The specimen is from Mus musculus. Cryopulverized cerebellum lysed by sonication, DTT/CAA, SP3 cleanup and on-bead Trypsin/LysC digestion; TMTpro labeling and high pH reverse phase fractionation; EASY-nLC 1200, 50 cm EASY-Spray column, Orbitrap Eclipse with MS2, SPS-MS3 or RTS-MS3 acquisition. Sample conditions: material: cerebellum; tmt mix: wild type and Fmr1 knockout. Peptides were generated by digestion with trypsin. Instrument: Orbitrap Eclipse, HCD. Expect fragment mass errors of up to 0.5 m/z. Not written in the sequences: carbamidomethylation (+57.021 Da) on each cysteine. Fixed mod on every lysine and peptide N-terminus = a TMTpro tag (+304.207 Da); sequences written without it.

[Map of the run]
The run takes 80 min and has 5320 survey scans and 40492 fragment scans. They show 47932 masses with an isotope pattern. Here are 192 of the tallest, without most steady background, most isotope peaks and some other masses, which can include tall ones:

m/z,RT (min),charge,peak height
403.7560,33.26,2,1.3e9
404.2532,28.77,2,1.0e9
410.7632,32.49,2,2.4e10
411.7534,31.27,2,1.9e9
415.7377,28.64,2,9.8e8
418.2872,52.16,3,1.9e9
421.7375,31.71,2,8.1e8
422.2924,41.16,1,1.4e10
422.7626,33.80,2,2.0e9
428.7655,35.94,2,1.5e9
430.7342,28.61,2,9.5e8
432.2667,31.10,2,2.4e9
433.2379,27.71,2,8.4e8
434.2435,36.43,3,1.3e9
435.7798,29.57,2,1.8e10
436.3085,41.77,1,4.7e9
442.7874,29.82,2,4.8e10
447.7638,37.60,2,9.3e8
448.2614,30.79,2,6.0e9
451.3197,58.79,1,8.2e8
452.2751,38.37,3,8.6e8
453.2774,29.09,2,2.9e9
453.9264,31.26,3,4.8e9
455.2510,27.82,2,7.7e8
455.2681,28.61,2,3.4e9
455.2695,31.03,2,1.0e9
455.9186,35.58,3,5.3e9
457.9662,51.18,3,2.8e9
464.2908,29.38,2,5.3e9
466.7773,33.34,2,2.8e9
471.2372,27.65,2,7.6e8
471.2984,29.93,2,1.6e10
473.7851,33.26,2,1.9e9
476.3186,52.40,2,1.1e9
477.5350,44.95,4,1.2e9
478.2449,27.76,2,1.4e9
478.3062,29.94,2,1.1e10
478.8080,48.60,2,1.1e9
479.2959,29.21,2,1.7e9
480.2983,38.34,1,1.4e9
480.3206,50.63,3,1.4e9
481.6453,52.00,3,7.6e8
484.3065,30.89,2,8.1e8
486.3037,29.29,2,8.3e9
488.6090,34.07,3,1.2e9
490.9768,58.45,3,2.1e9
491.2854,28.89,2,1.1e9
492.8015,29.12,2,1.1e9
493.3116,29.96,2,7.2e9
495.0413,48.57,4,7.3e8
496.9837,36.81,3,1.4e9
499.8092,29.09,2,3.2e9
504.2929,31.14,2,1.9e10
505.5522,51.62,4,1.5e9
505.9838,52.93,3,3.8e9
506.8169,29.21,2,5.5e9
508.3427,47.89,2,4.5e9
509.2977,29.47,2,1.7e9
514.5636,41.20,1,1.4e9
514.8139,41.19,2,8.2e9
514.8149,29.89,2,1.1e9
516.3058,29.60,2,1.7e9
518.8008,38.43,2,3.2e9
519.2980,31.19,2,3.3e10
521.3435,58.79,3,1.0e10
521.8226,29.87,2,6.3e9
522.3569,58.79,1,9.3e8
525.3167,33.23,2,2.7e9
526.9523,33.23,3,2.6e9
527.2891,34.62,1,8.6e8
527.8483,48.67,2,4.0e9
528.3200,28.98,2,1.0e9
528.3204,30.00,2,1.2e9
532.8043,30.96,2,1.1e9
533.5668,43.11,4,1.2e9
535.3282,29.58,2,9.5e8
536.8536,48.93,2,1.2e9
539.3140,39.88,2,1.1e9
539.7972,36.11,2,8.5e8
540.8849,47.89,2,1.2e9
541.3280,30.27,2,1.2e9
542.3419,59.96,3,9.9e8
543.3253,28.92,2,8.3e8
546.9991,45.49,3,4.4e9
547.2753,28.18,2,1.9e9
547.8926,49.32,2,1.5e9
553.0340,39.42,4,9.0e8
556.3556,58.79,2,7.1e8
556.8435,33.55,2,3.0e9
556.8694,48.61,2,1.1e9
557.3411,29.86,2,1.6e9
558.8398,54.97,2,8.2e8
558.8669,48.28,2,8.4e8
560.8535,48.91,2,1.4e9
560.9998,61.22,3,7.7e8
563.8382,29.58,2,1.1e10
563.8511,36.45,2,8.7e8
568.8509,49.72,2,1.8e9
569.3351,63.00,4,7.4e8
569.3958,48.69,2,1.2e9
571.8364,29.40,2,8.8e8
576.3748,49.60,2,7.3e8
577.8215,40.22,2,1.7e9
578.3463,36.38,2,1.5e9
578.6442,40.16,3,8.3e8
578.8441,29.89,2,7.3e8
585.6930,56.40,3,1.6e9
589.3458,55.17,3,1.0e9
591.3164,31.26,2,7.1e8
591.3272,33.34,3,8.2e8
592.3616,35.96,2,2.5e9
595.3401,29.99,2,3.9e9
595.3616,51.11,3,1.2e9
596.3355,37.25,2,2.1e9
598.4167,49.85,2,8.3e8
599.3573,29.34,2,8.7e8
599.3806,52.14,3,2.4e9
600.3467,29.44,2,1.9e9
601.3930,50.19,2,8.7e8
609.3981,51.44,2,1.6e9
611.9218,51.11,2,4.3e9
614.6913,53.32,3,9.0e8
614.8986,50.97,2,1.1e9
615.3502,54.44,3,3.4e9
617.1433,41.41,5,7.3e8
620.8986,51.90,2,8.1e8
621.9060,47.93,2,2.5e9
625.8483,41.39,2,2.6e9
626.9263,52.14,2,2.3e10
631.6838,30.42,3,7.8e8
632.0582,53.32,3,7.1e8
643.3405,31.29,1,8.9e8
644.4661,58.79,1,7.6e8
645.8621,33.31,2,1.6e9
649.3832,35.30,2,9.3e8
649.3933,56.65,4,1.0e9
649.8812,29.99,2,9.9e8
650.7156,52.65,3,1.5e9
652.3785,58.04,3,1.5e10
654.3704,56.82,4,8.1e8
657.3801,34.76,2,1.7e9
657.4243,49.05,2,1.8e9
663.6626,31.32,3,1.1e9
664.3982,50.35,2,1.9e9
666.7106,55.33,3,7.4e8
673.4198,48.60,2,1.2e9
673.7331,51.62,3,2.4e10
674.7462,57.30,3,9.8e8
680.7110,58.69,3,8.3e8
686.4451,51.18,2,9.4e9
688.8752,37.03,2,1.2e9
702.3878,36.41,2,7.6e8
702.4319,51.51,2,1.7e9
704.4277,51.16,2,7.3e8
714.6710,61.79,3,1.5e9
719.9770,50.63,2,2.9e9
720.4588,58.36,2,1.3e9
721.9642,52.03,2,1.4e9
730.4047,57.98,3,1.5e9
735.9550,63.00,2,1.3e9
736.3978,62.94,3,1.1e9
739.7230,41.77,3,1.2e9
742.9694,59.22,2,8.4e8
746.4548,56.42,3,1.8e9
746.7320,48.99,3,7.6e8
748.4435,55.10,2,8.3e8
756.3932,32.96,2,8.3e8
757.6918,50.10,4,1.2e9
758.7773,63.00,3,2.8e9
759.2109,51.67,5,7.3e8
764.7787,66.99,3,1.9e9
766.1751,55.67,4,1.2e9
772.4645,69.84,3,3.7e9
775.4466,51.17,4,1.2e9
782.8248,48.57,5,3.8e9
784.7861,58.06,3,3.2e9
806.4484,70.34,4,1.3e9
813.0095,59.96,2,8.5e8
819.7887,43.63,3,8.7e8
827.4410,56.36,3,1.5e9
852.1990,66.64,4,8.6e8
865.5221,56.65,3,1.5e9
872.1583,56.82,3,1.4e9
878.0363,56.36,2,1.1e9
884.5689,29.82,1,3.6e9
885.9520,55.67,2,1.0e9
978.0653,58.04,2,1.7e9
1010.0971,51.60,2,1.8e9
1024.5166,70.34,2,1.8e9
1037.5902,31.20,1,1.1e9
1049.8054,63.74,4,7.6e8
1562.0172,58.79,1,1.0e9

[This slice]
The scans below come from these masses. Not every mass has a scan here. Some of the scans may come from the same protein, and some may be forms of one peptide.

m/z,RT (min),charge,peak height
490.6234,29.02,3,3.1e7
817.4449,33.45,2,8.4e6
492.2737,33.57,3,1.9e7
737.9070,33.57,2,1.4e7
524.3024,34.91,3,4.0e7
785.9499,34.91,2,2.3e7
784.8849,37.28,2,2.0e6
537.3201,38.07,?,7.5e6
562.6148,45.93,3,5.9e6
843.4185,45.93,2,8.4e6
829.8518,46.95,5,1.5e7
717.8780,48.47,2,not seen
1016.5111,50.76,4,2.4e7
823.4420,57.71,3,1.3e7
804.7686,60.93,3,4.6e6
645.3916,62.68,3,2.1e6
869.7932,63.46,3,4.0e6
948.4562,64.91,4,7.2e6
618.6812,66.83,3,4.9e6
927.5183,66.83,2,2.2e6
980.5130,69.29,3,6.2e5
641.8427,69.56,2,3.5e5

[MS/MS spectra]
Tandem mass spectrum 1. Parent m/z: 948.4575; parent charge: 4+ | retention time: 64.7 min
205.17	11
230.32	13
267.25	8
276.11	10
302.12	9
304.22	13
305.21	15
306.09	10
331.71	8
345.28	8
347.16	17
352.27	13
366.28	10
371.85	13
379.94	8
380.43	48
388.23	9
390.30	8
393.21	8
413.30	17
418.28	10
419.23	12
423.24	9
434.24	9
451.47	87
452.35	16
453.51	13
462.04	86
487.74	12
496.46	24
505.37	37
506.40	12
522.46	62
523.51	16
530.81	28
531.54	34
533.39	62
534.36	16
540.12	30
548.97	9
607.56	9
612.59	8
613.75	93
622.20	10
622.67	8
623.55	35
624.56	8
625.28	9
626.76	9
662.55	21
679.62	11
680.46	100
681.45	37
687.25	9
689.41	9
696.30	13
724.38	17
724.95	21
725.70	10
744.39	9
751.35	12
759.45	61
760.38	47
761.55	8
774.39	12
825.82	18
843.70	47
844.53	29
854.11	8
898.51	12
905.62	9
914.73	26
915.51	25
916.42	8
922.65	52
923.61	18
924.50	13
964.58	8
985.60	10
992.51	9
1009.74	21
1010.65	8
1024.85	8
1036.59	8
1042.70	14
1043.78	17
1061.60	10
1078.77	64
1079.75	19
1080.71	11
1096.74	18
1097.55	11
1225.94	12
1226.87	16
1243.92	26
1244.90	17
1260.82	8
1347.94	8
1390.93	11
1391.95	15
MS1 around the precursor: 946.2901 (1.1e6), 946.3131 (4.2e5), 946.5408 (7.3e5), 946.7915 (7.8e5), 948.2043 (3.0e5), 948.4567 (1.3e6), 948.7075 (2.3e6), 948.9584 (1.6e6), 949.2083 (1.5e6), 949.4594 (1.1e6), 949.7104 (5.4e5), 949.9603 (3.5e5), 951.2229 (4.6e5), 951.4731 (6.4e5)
Best candidate: NNPEYSSFFGVM[Oxidation]GASSAM[Oxidation]VFSAMGAAYGTAK 0.35; NNPEYSSFFGVM[Oxidation]GASSAMVFSAM[Oxidation]GAAYGTAK 0.35; NNPEYSSFFGVMGASSAM[Oxidation]VFSAM[Oxidation]GAAYGTAK 0.25
The site of the modification is ambiguous.
From: V-type proton ATPase 16 kDa proteolipid subunit c (Atp6v0c, P63082)
Peak labels (best match): 267.25 = b2^2, 380.43 = b4^2, 419.23 = b1, 451.47 = y1, 452.35 = y1 iso1, 462.04 = b5^2, 505.37 = a2, 522.46 = y2, 523.51 = y2 iso1, 533.39 = b2, 534.36 = b2 iso1, 612.59 = b3-H2O, 623.55 = y3, 624.56 = y3 iso1, 662.55 = y4-H2O, 680.46 = y4, 681.45 = y4 iso1, 759.45 = b4, 843.70 = y5, 844.53 = y5 iso1, 898.51 = y15^2, 905.62 = b5-NH3, 914.73 = y6, 922.65 = b5, 923.61 = b5 iso1, 985.60 = y7 or y17^2, 1009.74 = b6, 1010.65 = b6 iso1, 1042.70 = y8, 1096.74 = b7, 1097.55 = b7 iso1, 1243.92 = b8, 1390.93 = b9, 1391.95 = y25^2

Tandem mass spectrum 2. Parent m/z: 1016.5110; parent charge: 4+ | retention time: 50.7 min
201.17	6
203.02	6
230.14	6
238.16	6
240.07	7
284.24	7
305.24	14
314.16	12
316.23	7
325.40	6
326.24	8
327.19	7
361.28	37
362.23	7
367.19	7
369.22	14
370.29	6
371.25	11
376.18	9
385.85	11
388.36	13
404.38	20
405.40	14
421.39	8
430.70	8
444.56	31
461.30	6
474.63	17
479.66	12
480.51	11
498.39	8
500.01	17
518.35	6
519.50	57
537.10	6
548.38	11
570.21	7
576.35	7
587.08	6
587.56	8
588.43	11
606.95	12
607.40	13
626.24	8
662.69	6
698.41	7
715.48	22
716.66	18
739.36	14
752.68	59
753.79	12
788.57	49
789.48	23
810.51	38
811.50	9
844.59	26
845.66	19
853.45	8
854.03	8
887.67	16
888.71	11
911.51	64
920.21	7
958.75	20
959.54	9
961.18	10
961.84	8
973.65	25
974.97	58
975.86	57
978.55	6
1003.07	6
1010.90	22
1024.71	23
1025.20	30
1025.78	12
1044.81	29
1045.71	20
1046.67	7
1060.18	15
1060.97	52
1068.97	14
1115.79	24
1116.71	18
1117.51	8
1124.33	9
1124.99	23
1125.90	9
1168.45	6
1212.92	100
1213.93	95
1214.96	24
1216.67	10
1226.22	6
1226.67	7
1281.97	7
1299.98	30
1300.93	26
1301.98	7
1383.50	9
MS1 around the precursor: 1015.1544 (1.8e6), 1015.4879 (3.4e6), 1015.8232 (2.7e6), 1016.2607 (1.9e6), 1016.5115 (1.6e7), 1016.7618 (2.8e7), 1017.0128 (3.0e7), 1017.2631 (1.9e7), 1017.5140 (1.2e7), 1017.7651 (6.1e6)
Best candidate: VDGPDVALKDSDQVAQSDGEESPAAEEQLLGER 0.99
From: Protein transport protein Sec31A (Sec31a, Q3UPL0)
Peak labels: 361.28 = y3, 362.23 = y3 iso1, 404.38 = b1, 444.56 = b6^2, 474.63 = y4, 519.50 = b2, 548.38 = a3, 576.35 = b3, 587.56 = y5, 606.95 = y11^2, 715.48 = y6, 752.68 = b9^2, 788.57 = b5, 789.48 = b5 iso1, 844.59 = y7, 887.67 = b6, 888.71 = b6 iso1, 958.75 = b7, 973.65 = y8, 1024.71 = b14^2, 1044.81 = y9, 1045.71 = y9 iso1, 1115.79 = y10, 1116.71 = y10 iso1, 1124.33 = b16^2, 1212.92 = y11, 1213.93 = y11 iso1, 1299.98 = y12, 1300.93 = y12 iso1

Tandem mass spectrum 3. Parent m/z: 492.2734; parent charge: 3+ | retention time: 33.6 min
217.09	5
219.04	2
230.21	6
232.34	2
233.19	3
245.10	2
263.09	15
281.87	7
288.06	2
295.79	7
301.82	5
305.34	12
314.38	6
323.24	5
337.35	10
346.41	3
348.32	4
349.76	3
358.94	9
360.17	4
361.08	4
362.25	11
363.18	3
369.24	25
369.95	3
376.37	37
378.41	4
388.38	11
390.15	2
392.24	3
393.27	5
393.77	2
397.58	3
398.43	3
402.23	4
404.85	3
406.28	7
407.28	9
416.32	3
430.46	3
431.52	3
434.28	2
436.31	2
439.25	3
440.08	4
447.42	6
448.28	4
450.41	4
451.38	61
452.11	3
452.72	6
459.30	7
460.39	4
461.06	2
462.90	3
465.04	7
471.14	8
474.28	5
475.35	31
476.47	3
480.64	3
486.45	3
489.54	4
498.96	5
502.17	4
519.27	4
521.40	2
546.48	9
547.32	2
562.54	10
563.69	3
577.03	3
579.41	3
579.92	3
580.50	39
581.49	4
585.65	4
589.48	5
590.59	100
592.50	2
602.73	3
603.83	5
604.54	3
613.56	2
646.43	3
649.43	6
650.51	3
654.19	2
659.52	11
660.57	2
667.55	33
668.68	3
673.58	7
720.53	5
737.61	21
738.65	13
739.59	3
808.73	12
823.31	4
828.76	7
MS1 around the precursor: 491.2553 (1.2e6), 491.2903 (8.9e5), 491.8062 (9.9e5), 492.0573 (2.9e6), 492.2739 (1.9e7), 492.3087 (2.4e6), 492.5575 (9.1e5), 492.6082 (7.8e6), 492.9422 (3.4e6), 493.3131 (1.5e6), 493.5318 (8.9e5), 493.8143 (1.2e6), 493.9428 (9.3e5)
Best candidate: AVDM[Oxidation]ASEK 0.99
From: SAP domain-containing ribonucleoprotein (Sarnp, Q9D1J3)
Peak labels: 369.24 = b4^2, 376.37 = b1, 451.38 = y1, 475.35 = b2, 476.47 = b2 iso1, 562.54 = a3 or y2-H2O, 580.50 = y2, 581.49 = y2 iso1, 590.59 = b3, 667.55 = y3, 668.68 = y3 iso1, 737.61 = b4, 808.73 = b5

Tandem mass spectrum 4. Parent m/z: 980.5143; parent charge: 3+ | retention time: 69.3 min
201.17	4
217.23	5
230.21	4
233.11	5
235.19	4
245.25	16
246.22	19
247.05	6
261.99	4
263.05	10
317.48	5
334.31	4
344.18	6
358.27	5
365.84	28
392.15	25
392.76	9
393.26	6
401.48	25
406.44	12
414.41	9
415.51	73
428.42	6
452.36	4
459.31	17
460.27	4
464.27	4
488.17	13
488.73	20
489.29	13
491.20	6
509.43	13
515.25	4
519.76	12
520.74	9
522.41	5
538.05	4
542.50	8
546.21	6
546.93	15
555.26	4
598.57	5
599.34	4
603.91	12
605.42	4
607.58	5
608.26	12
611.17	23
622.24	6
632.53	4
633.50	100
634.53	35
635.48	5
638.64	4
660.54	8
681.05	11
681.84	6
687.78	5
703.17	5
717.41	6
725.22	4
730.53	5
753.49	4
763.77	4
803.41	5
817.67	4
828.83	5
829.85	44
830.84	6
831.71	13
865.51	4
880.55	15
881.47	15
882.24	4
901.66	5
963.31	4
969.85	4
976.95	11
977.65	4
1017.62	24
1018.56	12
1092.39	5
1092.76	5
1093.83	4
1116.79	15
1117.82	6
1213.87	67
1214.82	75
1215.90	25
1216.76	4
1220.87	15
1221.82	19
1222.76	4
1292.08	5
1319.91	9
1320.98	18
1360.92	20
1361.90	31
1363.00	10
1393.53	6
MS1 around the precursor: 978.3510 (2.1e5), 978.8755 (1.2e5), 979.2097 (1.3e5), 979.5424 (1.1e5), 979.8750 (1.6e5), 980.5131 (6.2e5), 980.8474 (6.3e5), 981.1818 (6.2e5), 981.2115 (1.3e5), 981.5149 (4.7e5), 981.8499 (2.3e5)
Best candidate: TLNPVFDEVFLFPVHYNDLEAR 0.99
From: Synaptotagmin-9 (Syt9, Q9R0N9)
Peak labels: 246.22 = y2, 406.44 = b1, 415.51 = b5^2, 488.73 = y4, 509.43 = y8^2, 519.76 = b2, 611.17 = b8^2 or y15-H2O^3, 633.50 = b3, 634.53 = b3 iso1, 681.05 = y11^2, 730.53 = b4, 829.85 = b5, 830.84 = b5 iso1, 880.55 = y7, 976.95 = b6, 1017.62 = y8, 1018.56 = y8 iso1, 1116.79 = y9, 1117.82 = y9 iso1, 1213.87 = y10, 1220.87 = b8, 1319.91 = b9, 1360.92 = y11

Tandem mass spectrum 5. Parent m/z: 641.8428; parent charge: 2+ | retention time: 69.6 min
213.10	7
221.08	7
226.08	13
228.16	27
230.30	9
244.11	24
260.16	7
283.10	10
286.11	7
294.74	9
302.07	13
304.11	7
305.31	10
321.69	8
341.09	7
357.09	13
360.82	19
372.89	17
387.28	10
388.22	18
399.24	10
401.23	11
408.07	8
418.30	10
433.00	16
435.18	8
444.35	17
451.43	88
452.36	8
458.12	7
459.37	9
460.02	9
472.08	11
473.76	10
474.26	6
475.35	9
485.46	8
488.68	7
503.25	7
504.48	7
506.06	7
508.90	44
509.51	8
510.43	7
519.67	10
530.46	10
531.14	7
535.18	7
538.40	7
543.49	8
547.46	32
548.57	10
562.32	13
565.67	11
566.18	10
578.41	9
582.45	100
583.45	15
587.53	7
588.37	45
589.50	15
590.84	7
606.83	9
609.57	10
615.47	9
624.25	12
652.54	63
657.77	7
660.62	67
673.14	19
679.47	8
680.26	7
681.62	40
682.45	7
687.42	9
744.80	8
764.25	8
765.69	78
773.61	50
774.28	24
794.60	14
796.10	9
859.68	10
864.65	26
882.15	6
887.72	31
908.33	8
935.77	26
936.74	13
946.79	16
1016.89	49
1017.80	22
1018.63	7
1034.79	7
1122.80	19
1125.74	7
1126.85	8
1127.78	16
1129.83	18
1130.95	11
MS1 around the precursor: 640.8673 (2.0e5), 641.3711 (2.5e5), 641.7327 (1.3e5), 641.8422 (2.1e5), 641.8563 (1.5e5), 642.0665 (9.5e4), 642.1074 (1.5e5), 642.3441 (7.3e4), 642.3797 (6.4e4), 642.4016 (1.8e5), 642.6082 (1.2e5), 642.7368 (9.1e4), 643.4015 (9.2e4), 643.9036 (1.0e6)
Best candidate: unidentified

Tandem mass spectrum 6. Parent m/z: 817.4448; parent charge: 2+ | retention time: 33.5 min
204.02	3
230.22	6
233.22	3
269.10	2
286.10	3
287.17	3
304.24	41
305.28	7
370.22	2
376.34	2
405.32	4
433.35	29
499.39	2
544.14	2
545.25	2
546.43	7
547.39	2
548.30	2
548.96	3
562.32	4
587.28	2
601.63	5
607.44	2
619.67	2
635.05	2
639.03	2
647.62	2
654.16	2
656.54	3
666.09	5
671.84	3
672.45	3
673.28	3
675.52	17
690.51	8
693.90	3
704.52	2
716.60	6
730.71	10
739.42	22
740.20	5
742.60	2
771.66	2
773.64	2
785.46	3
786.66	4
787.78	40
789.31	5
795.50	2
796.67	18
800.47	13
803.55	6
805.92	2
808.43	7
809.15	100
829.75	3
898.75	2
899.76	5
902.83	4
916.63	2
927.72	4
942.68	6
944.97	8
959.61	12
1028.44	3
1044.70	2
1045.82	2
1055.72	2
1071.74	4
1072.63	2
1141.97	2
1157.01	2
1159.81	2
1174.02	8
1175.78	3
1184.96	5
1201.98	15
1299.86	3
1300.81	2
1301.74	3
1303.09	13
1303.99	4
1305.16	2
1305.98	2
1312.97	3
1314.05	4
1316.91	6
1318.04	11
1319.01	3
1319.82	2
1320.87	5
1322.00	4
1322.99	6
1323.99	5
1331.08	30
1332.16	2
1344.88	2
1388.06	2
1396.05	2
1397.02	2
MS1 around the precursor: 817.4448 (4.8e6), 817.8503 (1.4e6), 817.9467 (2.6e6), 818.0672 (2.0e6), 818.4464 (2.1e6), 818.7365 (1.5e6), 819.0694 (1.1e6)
Best candidate: QLELRQEEER 0.95
From: Non-POU domain-containing octamer-binding protein (Nono, Q99K48)
Peak labels: 304.24 = y2, 405.32 = a1, 433.35 = y3 or b1, 546.43 = b2, 547.39 = b2 iso1, 562.32 = y4, 647.62 = a3, 672.45 = y5-H2O, 675.52 = b3, 690.51 = y5, 730.71 = b9^2, 771.66 = b4-NH3, 927.72 = b5-NH3, 942.68 = y7-NH3, 959.61 = y7, 1055.72 = b6-NH3, 1201.98 = b7 or y9, 1312.97 = b8-H2O, 1331.08 = b8, 1332.16 = b8 iso1

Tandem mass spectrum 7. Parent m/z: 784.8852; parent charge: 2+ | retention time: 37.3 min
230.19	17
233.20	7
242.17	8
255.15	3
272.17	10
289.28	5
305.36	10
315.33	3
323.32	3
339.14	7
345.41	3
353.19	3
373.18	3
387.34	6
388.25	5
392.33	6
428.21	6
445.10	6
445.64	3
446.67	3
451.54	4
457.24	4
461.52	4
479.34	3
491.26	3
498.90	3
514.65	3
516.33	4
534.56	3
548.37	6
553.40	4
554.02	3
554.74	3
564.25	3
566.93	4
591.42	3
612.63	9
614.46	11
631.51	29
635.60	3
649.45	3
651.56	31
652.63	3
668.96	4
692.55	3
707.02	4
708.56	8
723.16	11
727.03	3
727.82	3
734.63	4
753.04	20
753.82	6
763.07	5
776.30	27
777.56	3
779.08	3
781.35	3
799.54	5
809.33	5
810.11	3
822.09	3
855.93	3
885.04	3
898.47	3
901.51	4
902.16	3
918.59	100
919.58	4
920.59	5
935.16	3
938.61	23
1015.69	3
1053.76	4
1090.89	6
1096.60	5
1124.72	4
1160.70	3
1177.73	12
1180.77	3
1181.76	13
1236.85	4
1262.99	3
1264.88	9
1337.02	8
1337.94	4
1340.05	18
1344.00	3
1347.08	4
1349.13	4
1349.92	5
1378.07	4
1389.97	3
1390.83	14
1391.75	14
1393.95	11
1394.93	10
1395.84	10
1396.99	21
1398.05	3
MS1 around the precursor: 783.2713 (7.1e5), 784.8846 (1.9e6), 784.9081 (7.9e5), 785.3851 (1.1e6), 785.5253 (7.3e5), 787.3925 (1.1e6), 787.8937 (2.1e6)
Best candidate: SSGDGTEWGVNR 0.99
From: Striatin-3 variant 1 (Strn3, B3STQ2)
Peak labels: 289.28 = y2, 451.54 = a2, 461.52 = b2-H2O, 614.46 = y5-NH3, 631.51 = y5, 651.56 = b4, 652.63 = b4 iso1, 708.56 = b5, 776.30 = parent-H2O^2, 918.59 = y8, 919.58 = y8 iso1, 920.59 = b7-H2O, 938.61 = b7, 1015.69 = y9-H2O, 1124.72 = b8, 1160.70 = y11-NH3, 1177.73 = y11, 1181.76 = b9

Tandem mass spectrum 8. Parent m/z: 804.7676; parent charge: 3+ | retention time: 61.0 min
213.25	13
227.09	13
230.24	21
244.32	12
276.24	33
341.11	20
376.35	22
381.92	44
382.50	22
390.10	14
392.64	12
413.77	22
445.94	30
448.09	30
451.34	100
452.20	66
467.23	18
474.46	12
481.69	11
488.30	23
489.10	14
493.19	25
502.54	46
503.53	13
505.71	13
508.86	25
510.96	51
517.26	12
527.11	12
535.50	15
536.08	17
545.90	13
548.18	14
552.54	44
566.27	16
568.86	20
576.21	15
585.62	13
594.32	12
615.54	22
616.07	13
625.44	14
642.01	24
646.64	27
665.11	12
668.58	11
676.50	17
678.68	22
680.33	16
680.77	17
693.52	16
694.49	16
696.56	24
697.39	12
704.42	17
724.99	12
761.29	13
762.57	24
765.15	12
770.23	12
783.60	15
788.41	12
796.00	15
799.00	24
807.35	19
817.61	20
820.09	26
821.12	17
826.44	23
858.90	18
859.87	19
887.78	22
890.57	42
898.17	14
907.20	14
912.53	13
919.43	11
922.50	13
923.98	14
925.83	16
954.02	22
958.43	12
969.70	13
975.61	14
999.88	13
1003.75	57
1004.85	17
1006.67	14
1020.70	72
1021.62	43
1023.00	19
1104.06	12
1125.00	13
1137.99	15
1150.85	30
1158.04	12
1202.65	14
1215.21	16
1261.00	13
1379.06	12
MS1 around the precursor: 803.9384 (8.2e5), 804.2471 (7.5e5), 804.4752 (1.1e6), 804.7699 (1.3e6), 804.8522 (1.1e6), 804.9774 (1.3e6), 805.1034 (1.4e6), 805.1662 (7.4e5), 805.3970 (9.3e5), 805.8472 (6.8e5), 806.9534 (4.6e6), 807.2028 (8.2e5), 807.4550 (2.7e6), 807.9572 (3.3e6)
Best candidate: FYM[Oxidation]QIFQLPNEQTK with an M+1 precursor 0.95
From: 1-phosphatidylinositol 3-phosphate 5-kinase (Pikfyve, Q9Z1T6)
Peak labels: 381.92 = b3^2, 445.94 = b4^2, 451.34 = y1, 502.54 = b5^2, 510.96 = y6^2, 535.50 = y2-NH3, 552.54 = y2, 615.54 = b2, 762.57 = b3, 890.57 = b4, 1003.75 = b5, 1004.85 = b5 iso1, 1020.70 = y6, 1021.62 = y6 iso1, 1150.85 = b6

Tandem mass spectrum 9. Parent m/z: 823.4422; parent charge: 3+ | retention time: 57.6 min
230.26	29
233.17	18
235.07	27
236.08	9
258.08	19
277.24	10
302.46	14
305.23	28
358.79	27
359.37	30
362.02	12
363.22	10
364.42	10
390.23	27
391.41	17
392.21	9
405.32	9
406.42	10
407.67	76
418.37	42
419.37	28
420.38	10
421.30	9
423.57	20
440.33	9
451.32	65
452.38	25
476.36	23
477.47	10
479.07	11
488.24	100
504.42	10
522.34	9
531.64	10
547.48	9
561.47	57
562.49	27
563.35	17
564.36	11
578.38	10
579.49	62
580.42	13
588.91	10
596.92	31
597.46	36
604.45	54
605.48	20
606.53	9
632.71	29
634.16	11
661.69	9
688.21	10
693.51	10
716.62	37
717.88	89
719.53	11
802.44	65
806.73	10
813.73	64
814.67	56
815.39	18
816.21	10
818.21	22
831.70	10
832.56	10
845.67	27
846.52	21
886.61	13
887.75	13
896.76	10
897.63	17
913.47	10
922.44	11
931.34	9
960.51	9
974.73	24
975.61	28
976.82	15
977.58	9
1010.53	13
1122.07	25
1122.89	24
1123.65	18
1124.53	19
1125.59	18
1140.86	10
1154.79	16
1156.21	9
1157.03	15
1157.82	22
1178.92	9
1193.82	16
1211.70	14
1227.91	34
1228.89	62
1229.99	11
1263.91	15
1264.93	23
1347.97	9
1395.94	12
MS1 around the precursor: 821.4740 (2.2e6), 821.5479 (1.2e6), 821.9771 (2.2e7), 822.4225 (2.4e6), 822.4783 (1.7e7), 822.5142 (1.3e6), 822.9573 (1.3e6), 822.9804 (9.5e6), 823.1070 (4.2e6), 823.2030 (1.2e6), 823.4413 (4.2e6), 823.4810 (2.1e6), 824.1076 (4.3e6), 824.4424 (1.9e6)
Best candidate: GNQLQEFAAMLM[Oxidation]PHQK with an M+1 precursor 0.90; GNQLQEFAAM[Oxidation]LMPHQK with an M+1 precursor 0.05
The site of the modification is ambiguous.
From: COP9 signalosome complex subunit 4 (Cops4, O88544)
Peak labels (best match): 407.67 = y4^2, 451.32 = y1, 452.38 = y1 iso1, 476.36 = b2, 477.47 = b2 iso1, 561.47 = y2-H2O or b7^2, 579.49 = y2, 580.42 = y2 iso1, 596.92 = b8^2, 604.45 = b3, 605.48 = b3 iso1, 632.71 = b9^2, 716.62 = y3, 813.73 = y4, 845.67 = b5, 974.73 = b6, 1263.91 = b9

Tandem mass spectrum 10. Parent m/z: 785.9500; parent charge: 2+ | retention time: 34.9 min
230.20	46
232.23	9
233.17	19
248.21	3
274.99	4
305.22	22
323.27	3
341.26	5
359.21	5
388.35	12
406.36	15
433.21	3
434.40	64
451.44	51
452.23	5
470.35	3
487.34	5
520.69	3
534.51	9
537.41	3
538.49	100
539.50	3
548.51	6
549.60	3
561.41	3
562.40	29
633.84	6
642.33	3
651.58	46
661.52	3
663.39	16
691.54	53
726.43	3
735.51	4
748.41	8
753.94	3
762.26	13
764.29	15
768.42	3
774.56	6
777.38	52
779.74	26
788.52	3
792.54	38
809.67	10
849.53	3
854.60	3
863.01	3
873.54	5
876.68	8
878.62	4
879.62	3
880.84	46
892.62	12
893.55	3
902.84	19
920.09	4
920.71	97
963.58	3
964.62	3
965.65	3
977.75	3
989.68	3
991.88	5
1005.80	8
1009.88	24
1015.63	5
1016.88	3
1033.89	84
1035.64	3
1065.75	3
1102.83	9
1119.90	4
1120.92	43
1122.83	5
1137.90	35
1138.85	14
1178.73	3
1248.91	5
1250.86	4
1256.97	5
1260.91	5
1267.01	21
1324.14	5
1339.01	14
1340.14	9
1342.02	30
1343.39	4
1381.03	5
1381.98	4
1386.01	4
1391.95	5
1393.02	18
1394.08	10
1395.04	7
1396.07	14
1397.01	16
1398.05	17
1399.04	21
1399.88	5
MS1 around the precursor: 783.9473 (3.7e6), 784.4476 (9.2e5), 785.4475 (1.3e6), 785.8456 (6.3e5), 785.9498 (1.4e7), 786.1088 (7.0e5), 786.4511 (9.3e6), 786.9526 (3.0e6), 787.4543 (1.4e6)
Best candidate: EQETQISK 0.99
From: Gap junction gamma-3 protein (Gjc3, Q921C1)
Peak labels: 406.36 = a1, 434.40 = b1, 451.44 = y1, 534.51 = a2, 538.49 = y2, 539.50 = y2 iso1, 562.40 = b2, 651.58 = y3, 663.39 = a3, 691.54 = b3, 774.56 = b4-H2O, 777.38 = parent-H2O^2, 779.74 = y4, 792.54 = b4, 880.84 = y5, 892.62 = a5, 902.84 = b5-H2O, 920.71 = b5, 991.88 = y6-H2O, 1005.80 = a6, 1009.88 = y6, 1015.63 = b6-H2O, 1033.89 = b6, 1102.83 = b7-H2O, 1119.90 = y7-H2O, 1120.92 = b7, 1137.90 = y7, 1138.85 = y7 iso1

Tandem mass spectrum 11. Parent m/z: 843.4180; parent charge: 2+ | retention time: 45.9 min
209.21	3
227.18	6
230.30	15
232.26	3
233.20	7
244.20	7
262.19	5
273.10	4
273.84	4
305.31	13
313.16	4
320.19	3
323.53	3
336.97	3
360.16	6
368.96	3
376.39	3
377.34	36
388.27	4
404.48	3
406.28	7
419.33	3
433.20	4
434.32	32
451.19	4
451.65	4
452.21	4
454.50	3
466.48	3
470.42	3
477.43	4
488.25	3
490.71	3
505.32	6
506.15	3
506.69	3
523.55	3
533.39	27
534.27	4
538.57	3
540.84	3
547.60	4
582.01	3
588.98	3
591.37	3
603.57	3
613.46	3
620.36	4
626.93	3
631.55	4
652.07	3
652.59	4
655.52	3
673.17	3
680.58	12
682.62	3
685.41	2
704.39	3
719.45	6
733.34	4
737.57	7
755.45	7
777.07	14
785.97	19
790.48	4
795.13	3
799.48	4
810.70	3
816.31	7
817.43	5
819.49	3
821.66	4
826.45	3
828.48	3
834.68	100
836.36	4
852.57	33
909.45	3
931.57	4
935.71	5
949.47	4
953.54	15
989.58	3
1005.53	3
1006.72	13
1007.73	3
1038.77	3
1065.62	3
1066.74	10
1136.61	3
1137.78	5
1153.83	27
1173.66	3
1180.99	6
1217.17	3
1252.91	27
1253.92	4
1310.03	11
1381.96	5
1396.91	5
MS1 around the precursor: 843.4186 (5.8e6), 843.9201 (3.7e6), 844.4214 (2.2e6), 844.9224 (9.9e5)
Best candidate: EVFGDTLNESRD 0.99
From: BTB/POZ domain-containing protein KCTD12 (Kctd12, Q6WVG3) (or a close relative)
Peak labels: 377.34 = y3, 434.32 = b1, 533.39 = b2, 534.27 = b2 iso1, 620.36 = y5, 652.59 = a3, 680.58 = b3, 737.57 = b4, 777.07 = b11^2, 852.57 = b5, 931.57 = y8-H2O, 935.71 = b6-H2O, 953.54 = b6, 989.58 = y9-NH3, 1006.72 = y9, 1007.73 = y9 iso1, 1066.74 = b7, 1136.61 = y10-NH3, 1153.83 = y10, 1252.91 = y11, 1253.92 = y11 iso1, 1310.03 = b9, 1396.91 = b10

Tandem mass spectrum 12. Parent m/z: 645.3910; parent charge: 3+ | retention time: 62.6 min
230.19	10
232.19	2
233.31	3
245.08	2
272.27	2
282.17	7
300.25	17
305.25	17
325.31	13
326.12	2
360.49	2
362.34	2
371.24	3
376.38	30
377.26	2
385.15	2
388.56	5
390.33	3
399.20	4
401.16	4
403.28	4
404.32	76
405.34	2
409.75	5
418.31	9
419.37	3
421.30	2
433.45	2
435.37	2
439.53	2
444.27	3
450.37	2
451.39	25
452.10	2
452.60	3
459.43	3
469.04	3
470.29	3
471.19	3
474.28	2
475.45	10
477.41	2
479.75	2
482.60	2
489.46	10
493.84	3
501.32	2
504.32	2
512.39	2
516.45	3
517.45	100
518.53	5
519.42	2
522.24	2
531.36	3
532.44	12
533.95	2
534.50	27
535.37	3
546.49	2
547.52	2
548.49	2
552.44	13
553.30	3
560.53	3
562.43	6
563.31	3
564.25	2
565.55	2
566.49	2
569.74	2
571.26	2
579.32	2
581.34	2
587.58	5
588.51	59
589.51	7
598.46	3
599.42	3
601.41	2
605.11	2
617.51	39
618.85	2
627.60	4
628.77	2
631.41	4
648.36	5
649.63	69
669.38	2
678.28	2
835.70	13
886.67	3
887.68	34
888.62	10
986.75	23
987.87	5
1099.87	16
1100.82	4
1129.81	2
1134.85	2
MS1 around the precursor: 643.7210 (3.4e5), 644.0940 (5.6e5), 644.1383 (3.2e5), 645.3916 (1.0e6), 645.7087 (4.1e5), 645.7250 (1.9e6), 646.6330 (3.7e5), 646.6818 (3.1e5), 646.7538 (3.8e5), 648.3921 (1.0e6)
Best candidate: GLIPSDVIWPTK 0.99
From: 1-phosphatidylinositol 3-phosphate 5-kinase (Pikfyve, Q9Z1T6)
Peak labels: 325.31 = y3^2, 362.34 = b1, 418.31 = y4^2, 433.45 = y1-H2O, 451.39 = y1, 475.45 = b2, 534.50 = y2-H2O, 535.37 = y2-H2O iso1, 552.44 = y2, 553.30 = y2 iso1, 560.53 = a3, 588.51 = b3, 589.51 = b3 iso1, 649.63 = y3, 835.70 = y4, 887.68 = b6, 888.62 = b6 iso1, 986.75 = b7, 987.87 = b7 iso1, 1099.87 = b8, 1100.82 = b8 iso1

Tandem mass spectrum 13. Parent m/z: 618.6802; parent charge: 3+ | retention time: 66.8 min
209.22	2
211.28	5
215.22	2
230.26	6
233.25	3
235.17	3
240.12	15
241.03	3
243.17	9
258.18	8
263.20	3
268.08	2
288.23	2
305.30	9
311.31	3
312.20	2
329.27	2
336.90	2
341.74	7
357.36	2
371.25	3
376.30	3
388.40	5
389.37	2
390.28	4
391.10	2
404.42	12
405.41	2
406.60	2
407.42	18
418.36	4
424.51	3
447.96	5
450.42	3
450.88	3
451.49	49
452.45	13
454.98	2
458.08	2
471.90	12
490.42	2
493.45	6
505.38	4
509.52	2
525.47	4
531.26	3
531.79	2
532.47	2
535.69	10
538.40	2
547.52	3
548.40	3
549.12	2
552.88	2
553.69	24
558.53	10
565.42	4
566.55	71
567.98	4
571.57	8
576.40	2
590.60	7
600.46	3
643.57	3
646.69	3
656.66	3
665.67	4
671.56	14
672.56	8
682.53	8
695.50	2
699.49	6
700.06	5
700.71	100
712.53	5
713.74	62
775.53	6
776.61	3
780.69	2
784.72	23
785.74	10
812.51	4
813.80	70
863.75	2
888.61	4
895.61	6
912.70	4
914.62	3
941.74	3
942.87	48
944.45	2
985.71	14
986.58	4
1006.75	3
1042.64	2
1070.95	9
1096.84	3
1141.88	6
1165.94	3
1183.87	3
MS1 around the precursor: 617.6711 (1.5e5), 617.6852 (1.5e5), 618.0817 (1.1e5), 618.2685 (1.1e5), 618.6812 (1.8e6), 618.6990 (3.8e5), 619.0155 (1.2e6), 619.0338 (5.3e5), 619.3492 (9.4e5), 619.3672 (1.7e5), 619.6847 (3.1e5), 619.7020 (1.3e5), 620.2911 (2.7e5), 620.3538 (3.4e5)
Best candidate: FTFLEQAFDK 0.99
From: a variant or close relative of BTB/POZ domain-containing protein KCTD12 (Kctd12, Q6WVG3)
Peak labels: 451.49 = y1, 471.90 = b5^2, 535.69 = b2-H2O, 553.69 = b2, 566.55 = y2, 571.57 = b7^2, 682.53 = b3-H2O, 700.71 = b3, 713.74 = y3, 784.72 = y4, 785.74 = y4 iso1, 813.80 = b4, 912.70 = y5, 942.87 = b5, 1070.95 = b6, 1141.88 = b7

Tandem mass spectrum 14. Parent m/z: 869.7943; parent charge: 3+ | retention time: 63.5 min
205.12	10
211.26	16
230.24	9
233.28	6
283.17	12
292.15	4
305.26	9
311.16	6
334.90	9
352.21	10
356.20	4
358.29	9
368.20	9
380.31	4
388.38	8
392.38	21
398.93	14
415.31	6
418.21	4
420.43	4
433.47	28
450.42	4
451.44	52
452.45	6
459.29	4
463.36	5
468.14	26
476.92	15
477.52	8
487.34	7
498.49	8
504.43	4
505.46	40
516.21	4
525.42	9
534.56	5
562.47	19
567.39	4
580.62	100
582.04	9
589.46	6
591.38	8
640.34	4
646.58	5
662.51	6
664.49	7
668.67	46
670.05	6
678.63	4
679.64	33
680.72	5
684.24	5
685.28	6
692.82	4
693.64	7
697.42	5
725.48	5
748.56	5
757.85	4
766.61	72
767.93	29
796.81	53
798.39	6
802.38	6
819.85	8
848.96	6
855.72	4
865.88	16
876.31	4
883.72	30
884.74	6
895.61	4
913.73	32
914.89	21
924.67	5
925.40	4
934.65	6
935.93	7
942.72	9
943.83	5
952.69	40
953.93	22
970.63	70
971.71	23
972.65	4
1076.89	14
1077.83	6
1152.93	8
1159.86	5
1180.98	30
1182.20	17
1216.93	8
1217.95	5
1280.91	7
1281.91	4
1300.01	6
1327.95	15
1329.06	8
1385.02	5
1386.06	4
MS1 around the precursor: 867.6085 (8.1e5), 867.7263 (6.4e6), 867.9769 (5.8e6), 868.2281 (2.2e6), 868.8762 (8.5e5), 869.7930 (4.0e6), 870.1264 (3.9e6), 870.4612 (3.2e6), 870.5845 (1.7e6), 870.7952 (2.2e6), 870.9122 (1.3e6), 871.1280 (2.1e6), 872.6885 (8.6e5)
Best candidate: SIYQSSPLFGM[Oxidation]YFSVEK 0.99
From: Mitochondrial amidoxime reducing component 2 (Mtarc2, Q922Q1)
Peak labels: 334.90 = b3^2, 392.38 = b1, 398.93 = b4^2, 433.47 = y1-H2O, 451.44 = y1, 452.45 = y1 iso1, 477.52 = a2, 505.46 = b2, 562.47 = y2-H2O, 580.62 = y2, 582.04 = b8-H2O^2, 668.67 = b3, 679.64 = y3, 680.72 = y3 iso1, 766.61 = y4, 796.81 = b4, 819.85 = y11^2, 883.72 = b5, 884.74 = b5 iso1, 913.73 = y5, 914.89 = y5 iso1, 942.72 = a6, 952.69 = b6-H2O, 970.63 = b6 or y14^2, 1076.89 = y6, 1077.83 = y6 iso1, 1180.98 = b8, 1280.91 = y8, 1281.91 = y8 iso1, 1327.95 = b9, 1329.06 = b9 iso1, 1385.02 = b10, 1386.06 = b10 iso1

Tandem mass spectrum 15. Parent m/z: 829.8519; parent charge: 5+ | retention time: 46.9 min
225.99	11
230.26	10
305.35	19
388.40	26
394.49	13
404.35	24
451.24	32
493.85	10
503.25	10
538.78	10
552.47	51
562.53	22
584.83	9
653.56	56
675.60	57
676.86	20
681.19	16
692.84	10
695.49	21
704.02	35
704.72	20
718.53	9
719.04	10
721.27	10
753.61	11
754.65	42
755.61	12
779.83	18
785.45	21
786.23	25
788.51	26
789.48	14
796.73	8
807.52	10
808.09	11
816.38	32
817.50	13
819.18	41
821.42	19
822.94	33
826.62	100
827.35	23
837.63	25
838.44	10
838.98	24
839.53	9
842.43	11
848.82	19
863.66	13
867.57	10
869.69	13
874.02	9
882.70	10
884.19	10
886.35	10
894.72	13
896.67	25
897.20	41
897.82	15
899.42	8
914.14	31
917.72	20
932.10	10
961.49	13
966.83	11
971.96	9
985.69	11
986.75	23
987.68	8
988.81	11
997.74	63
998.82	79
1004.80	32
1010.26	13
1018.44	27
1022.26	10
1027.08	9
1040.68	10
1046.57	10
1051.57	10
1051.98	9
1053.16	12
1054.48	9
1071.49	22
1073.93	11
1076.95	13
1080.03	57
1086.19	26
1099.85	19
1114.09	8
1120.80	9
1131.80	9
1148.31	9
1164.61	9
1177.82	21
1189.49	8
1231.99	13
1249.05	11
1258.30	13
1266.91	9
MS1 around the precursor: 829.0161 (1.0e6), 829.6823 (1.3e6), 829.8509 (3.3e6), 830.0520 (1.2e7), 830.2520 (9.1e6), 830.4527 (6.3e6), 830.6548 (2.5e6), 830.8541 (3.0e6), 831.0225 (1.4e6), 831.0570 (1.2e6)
Best candidate: VSALIESLNQKPQSTGDHPQPTDTTHTTTK 0.99
From: DnaJ homolog subfamily B member 12 (Dnajb12, Q9QYI4)
Peak labels: 404.35 = b1, 451.24 = y1, 552.47 = y2, 562.53 = b3, 653.56 = y3, 675.60 = b4, 704.02 = y10^2, 754.65 = y4, 755.61 = y4 iso1, 788.51 = b5, 789.48 = b5 iso1, 826.62 = parent-H2O^5, 896.67 = b11^2, 914.14 = b20^3, 917.72 = b6, 986.75 = b7-H2O, 987.68 = b7-H2O iso1, 1004.80 = b7, 1177.82 = y19^2, 1189.49 = b17^2

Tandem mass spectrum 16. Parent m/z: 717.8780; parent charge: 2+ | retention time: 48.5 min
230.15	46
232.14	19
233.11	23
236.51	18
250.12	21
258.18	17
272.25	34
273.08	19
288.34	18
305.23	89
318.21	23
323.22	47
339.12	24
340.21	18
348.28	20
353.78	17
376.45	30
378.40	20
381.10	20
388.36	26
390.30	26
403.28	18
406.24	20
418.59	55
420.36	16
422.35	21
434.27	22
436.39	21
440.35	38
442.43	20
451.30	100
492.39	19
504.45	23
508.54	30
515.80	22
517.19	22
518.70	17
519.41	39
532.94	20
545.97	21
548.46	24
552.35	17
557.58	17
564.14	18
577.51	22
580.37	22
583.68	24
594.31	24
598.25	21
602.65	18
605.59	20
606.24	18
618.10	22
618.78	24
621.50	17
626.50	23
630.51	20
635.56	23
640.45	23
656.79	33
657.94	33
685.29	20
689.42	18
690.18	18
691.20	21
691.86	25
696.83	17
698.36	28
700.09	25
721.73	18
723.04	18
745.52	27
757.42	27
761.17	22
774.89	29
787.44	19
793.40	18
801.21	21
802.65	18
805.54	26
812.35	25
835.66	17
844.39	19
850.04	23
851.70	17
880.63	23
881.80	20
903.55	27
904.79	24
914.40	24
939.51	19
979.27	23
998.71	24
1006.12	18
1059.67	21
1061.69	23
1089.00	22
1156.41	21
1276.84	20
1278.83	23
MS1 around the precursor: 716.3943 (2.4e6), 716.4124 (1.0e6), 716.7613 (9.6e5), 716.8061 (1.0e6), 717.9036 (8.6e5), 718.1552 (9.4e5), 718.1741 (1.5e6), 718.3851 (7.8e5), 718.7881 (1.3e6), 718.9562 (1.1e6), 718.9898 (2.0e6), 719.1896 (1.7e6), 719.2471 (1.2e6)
Best candidate: no peptide assigned

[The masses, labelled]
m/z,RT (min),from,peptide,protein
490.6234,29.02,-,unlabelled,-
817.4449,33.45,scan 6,QLELRQEEER,Nono
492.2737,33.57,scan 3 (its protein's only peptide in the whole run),AVDM[Oxidation]ASEK,Sarnp (rests on one peptide)
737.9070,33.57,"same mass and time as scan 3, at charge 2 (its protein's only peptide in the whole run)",AVDM[Oxidation]ASEK,Sarnp (rests on one peptide)
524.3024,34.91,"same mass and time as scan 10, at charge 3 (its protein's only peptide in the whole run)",EQETQISK,Gjc3 (rests on one peptide)
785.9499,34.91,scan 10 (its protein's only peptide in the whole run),EQETQISK,Gjc3 (rests on one peptide)
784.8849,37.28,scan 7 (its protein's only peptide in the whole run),SSGDGTEWGVNR,Strn3 (rests on one peptide)
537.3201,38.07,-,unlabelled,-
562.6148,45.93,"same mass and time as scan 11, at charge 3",EVFGDTLNESRD,Kctd12 (or a close relative)
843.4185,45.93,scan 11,EVFGDTLNESRD,Kctd12 (or a close relative)
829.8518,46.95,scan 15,VSALIESLNQKPQSTGDHPQPTDTTHTTTK,Dnajb12
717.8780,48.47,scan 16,unlabelled,-
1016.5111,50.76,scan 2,VDGPDVALKDSDQVAQSDGEESPAAEEQLLGER,Sec31a
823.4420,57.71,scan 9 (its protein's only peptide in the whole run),GNQLQEFAAMLM[Oxidation]PHQK with an M+1 precursor (site uncertain),Cops4 (rests on one peptide)
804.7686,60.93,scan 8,FYM[Oxidation]QIFQLPNEQTK with an M+1 precursor,Pikfyve
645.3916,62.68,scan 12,GLIPSDVIWPTK,Pikfyve
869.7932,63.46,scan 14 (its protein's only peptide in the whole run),SIYQSSPLFGM[Oxidation]YFSVEK,Mtarc2 (rests on one peptide)
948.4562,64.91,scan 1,NNPEYSSFFGVM[Oxidation]GASSAM[Oxidation]VFSAMGAAYGTAK (site uncertain),Atp6v0c
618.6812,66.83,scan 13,FTFLEQAFDK,a variant or close relative of Kctd12
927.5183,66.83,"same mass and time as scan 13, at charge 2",FTFLEQAFDK,a variant or close relative of Kctd12
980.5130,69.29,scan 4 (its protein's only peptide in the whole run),TLNPVFDEVFLFPVHYNDLEAR,Syt9 (rests on one peptide)
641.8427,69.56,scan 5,unlabelled,-

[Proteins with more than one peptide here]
- Scans 8 and 12: 2 peptides of 1-phosphatidylinositol 3-phosphate 5-kinase (Pikfyve, Q9Z1T6). These scans cover residues 810-823 and 1194-1205 of its 2097 residues.
- Scans 11 and 13: 2 peptides of BTB/POZ domain-containing protein KCTD12 (Kctd12, Q6WVG3) or of its close relatives.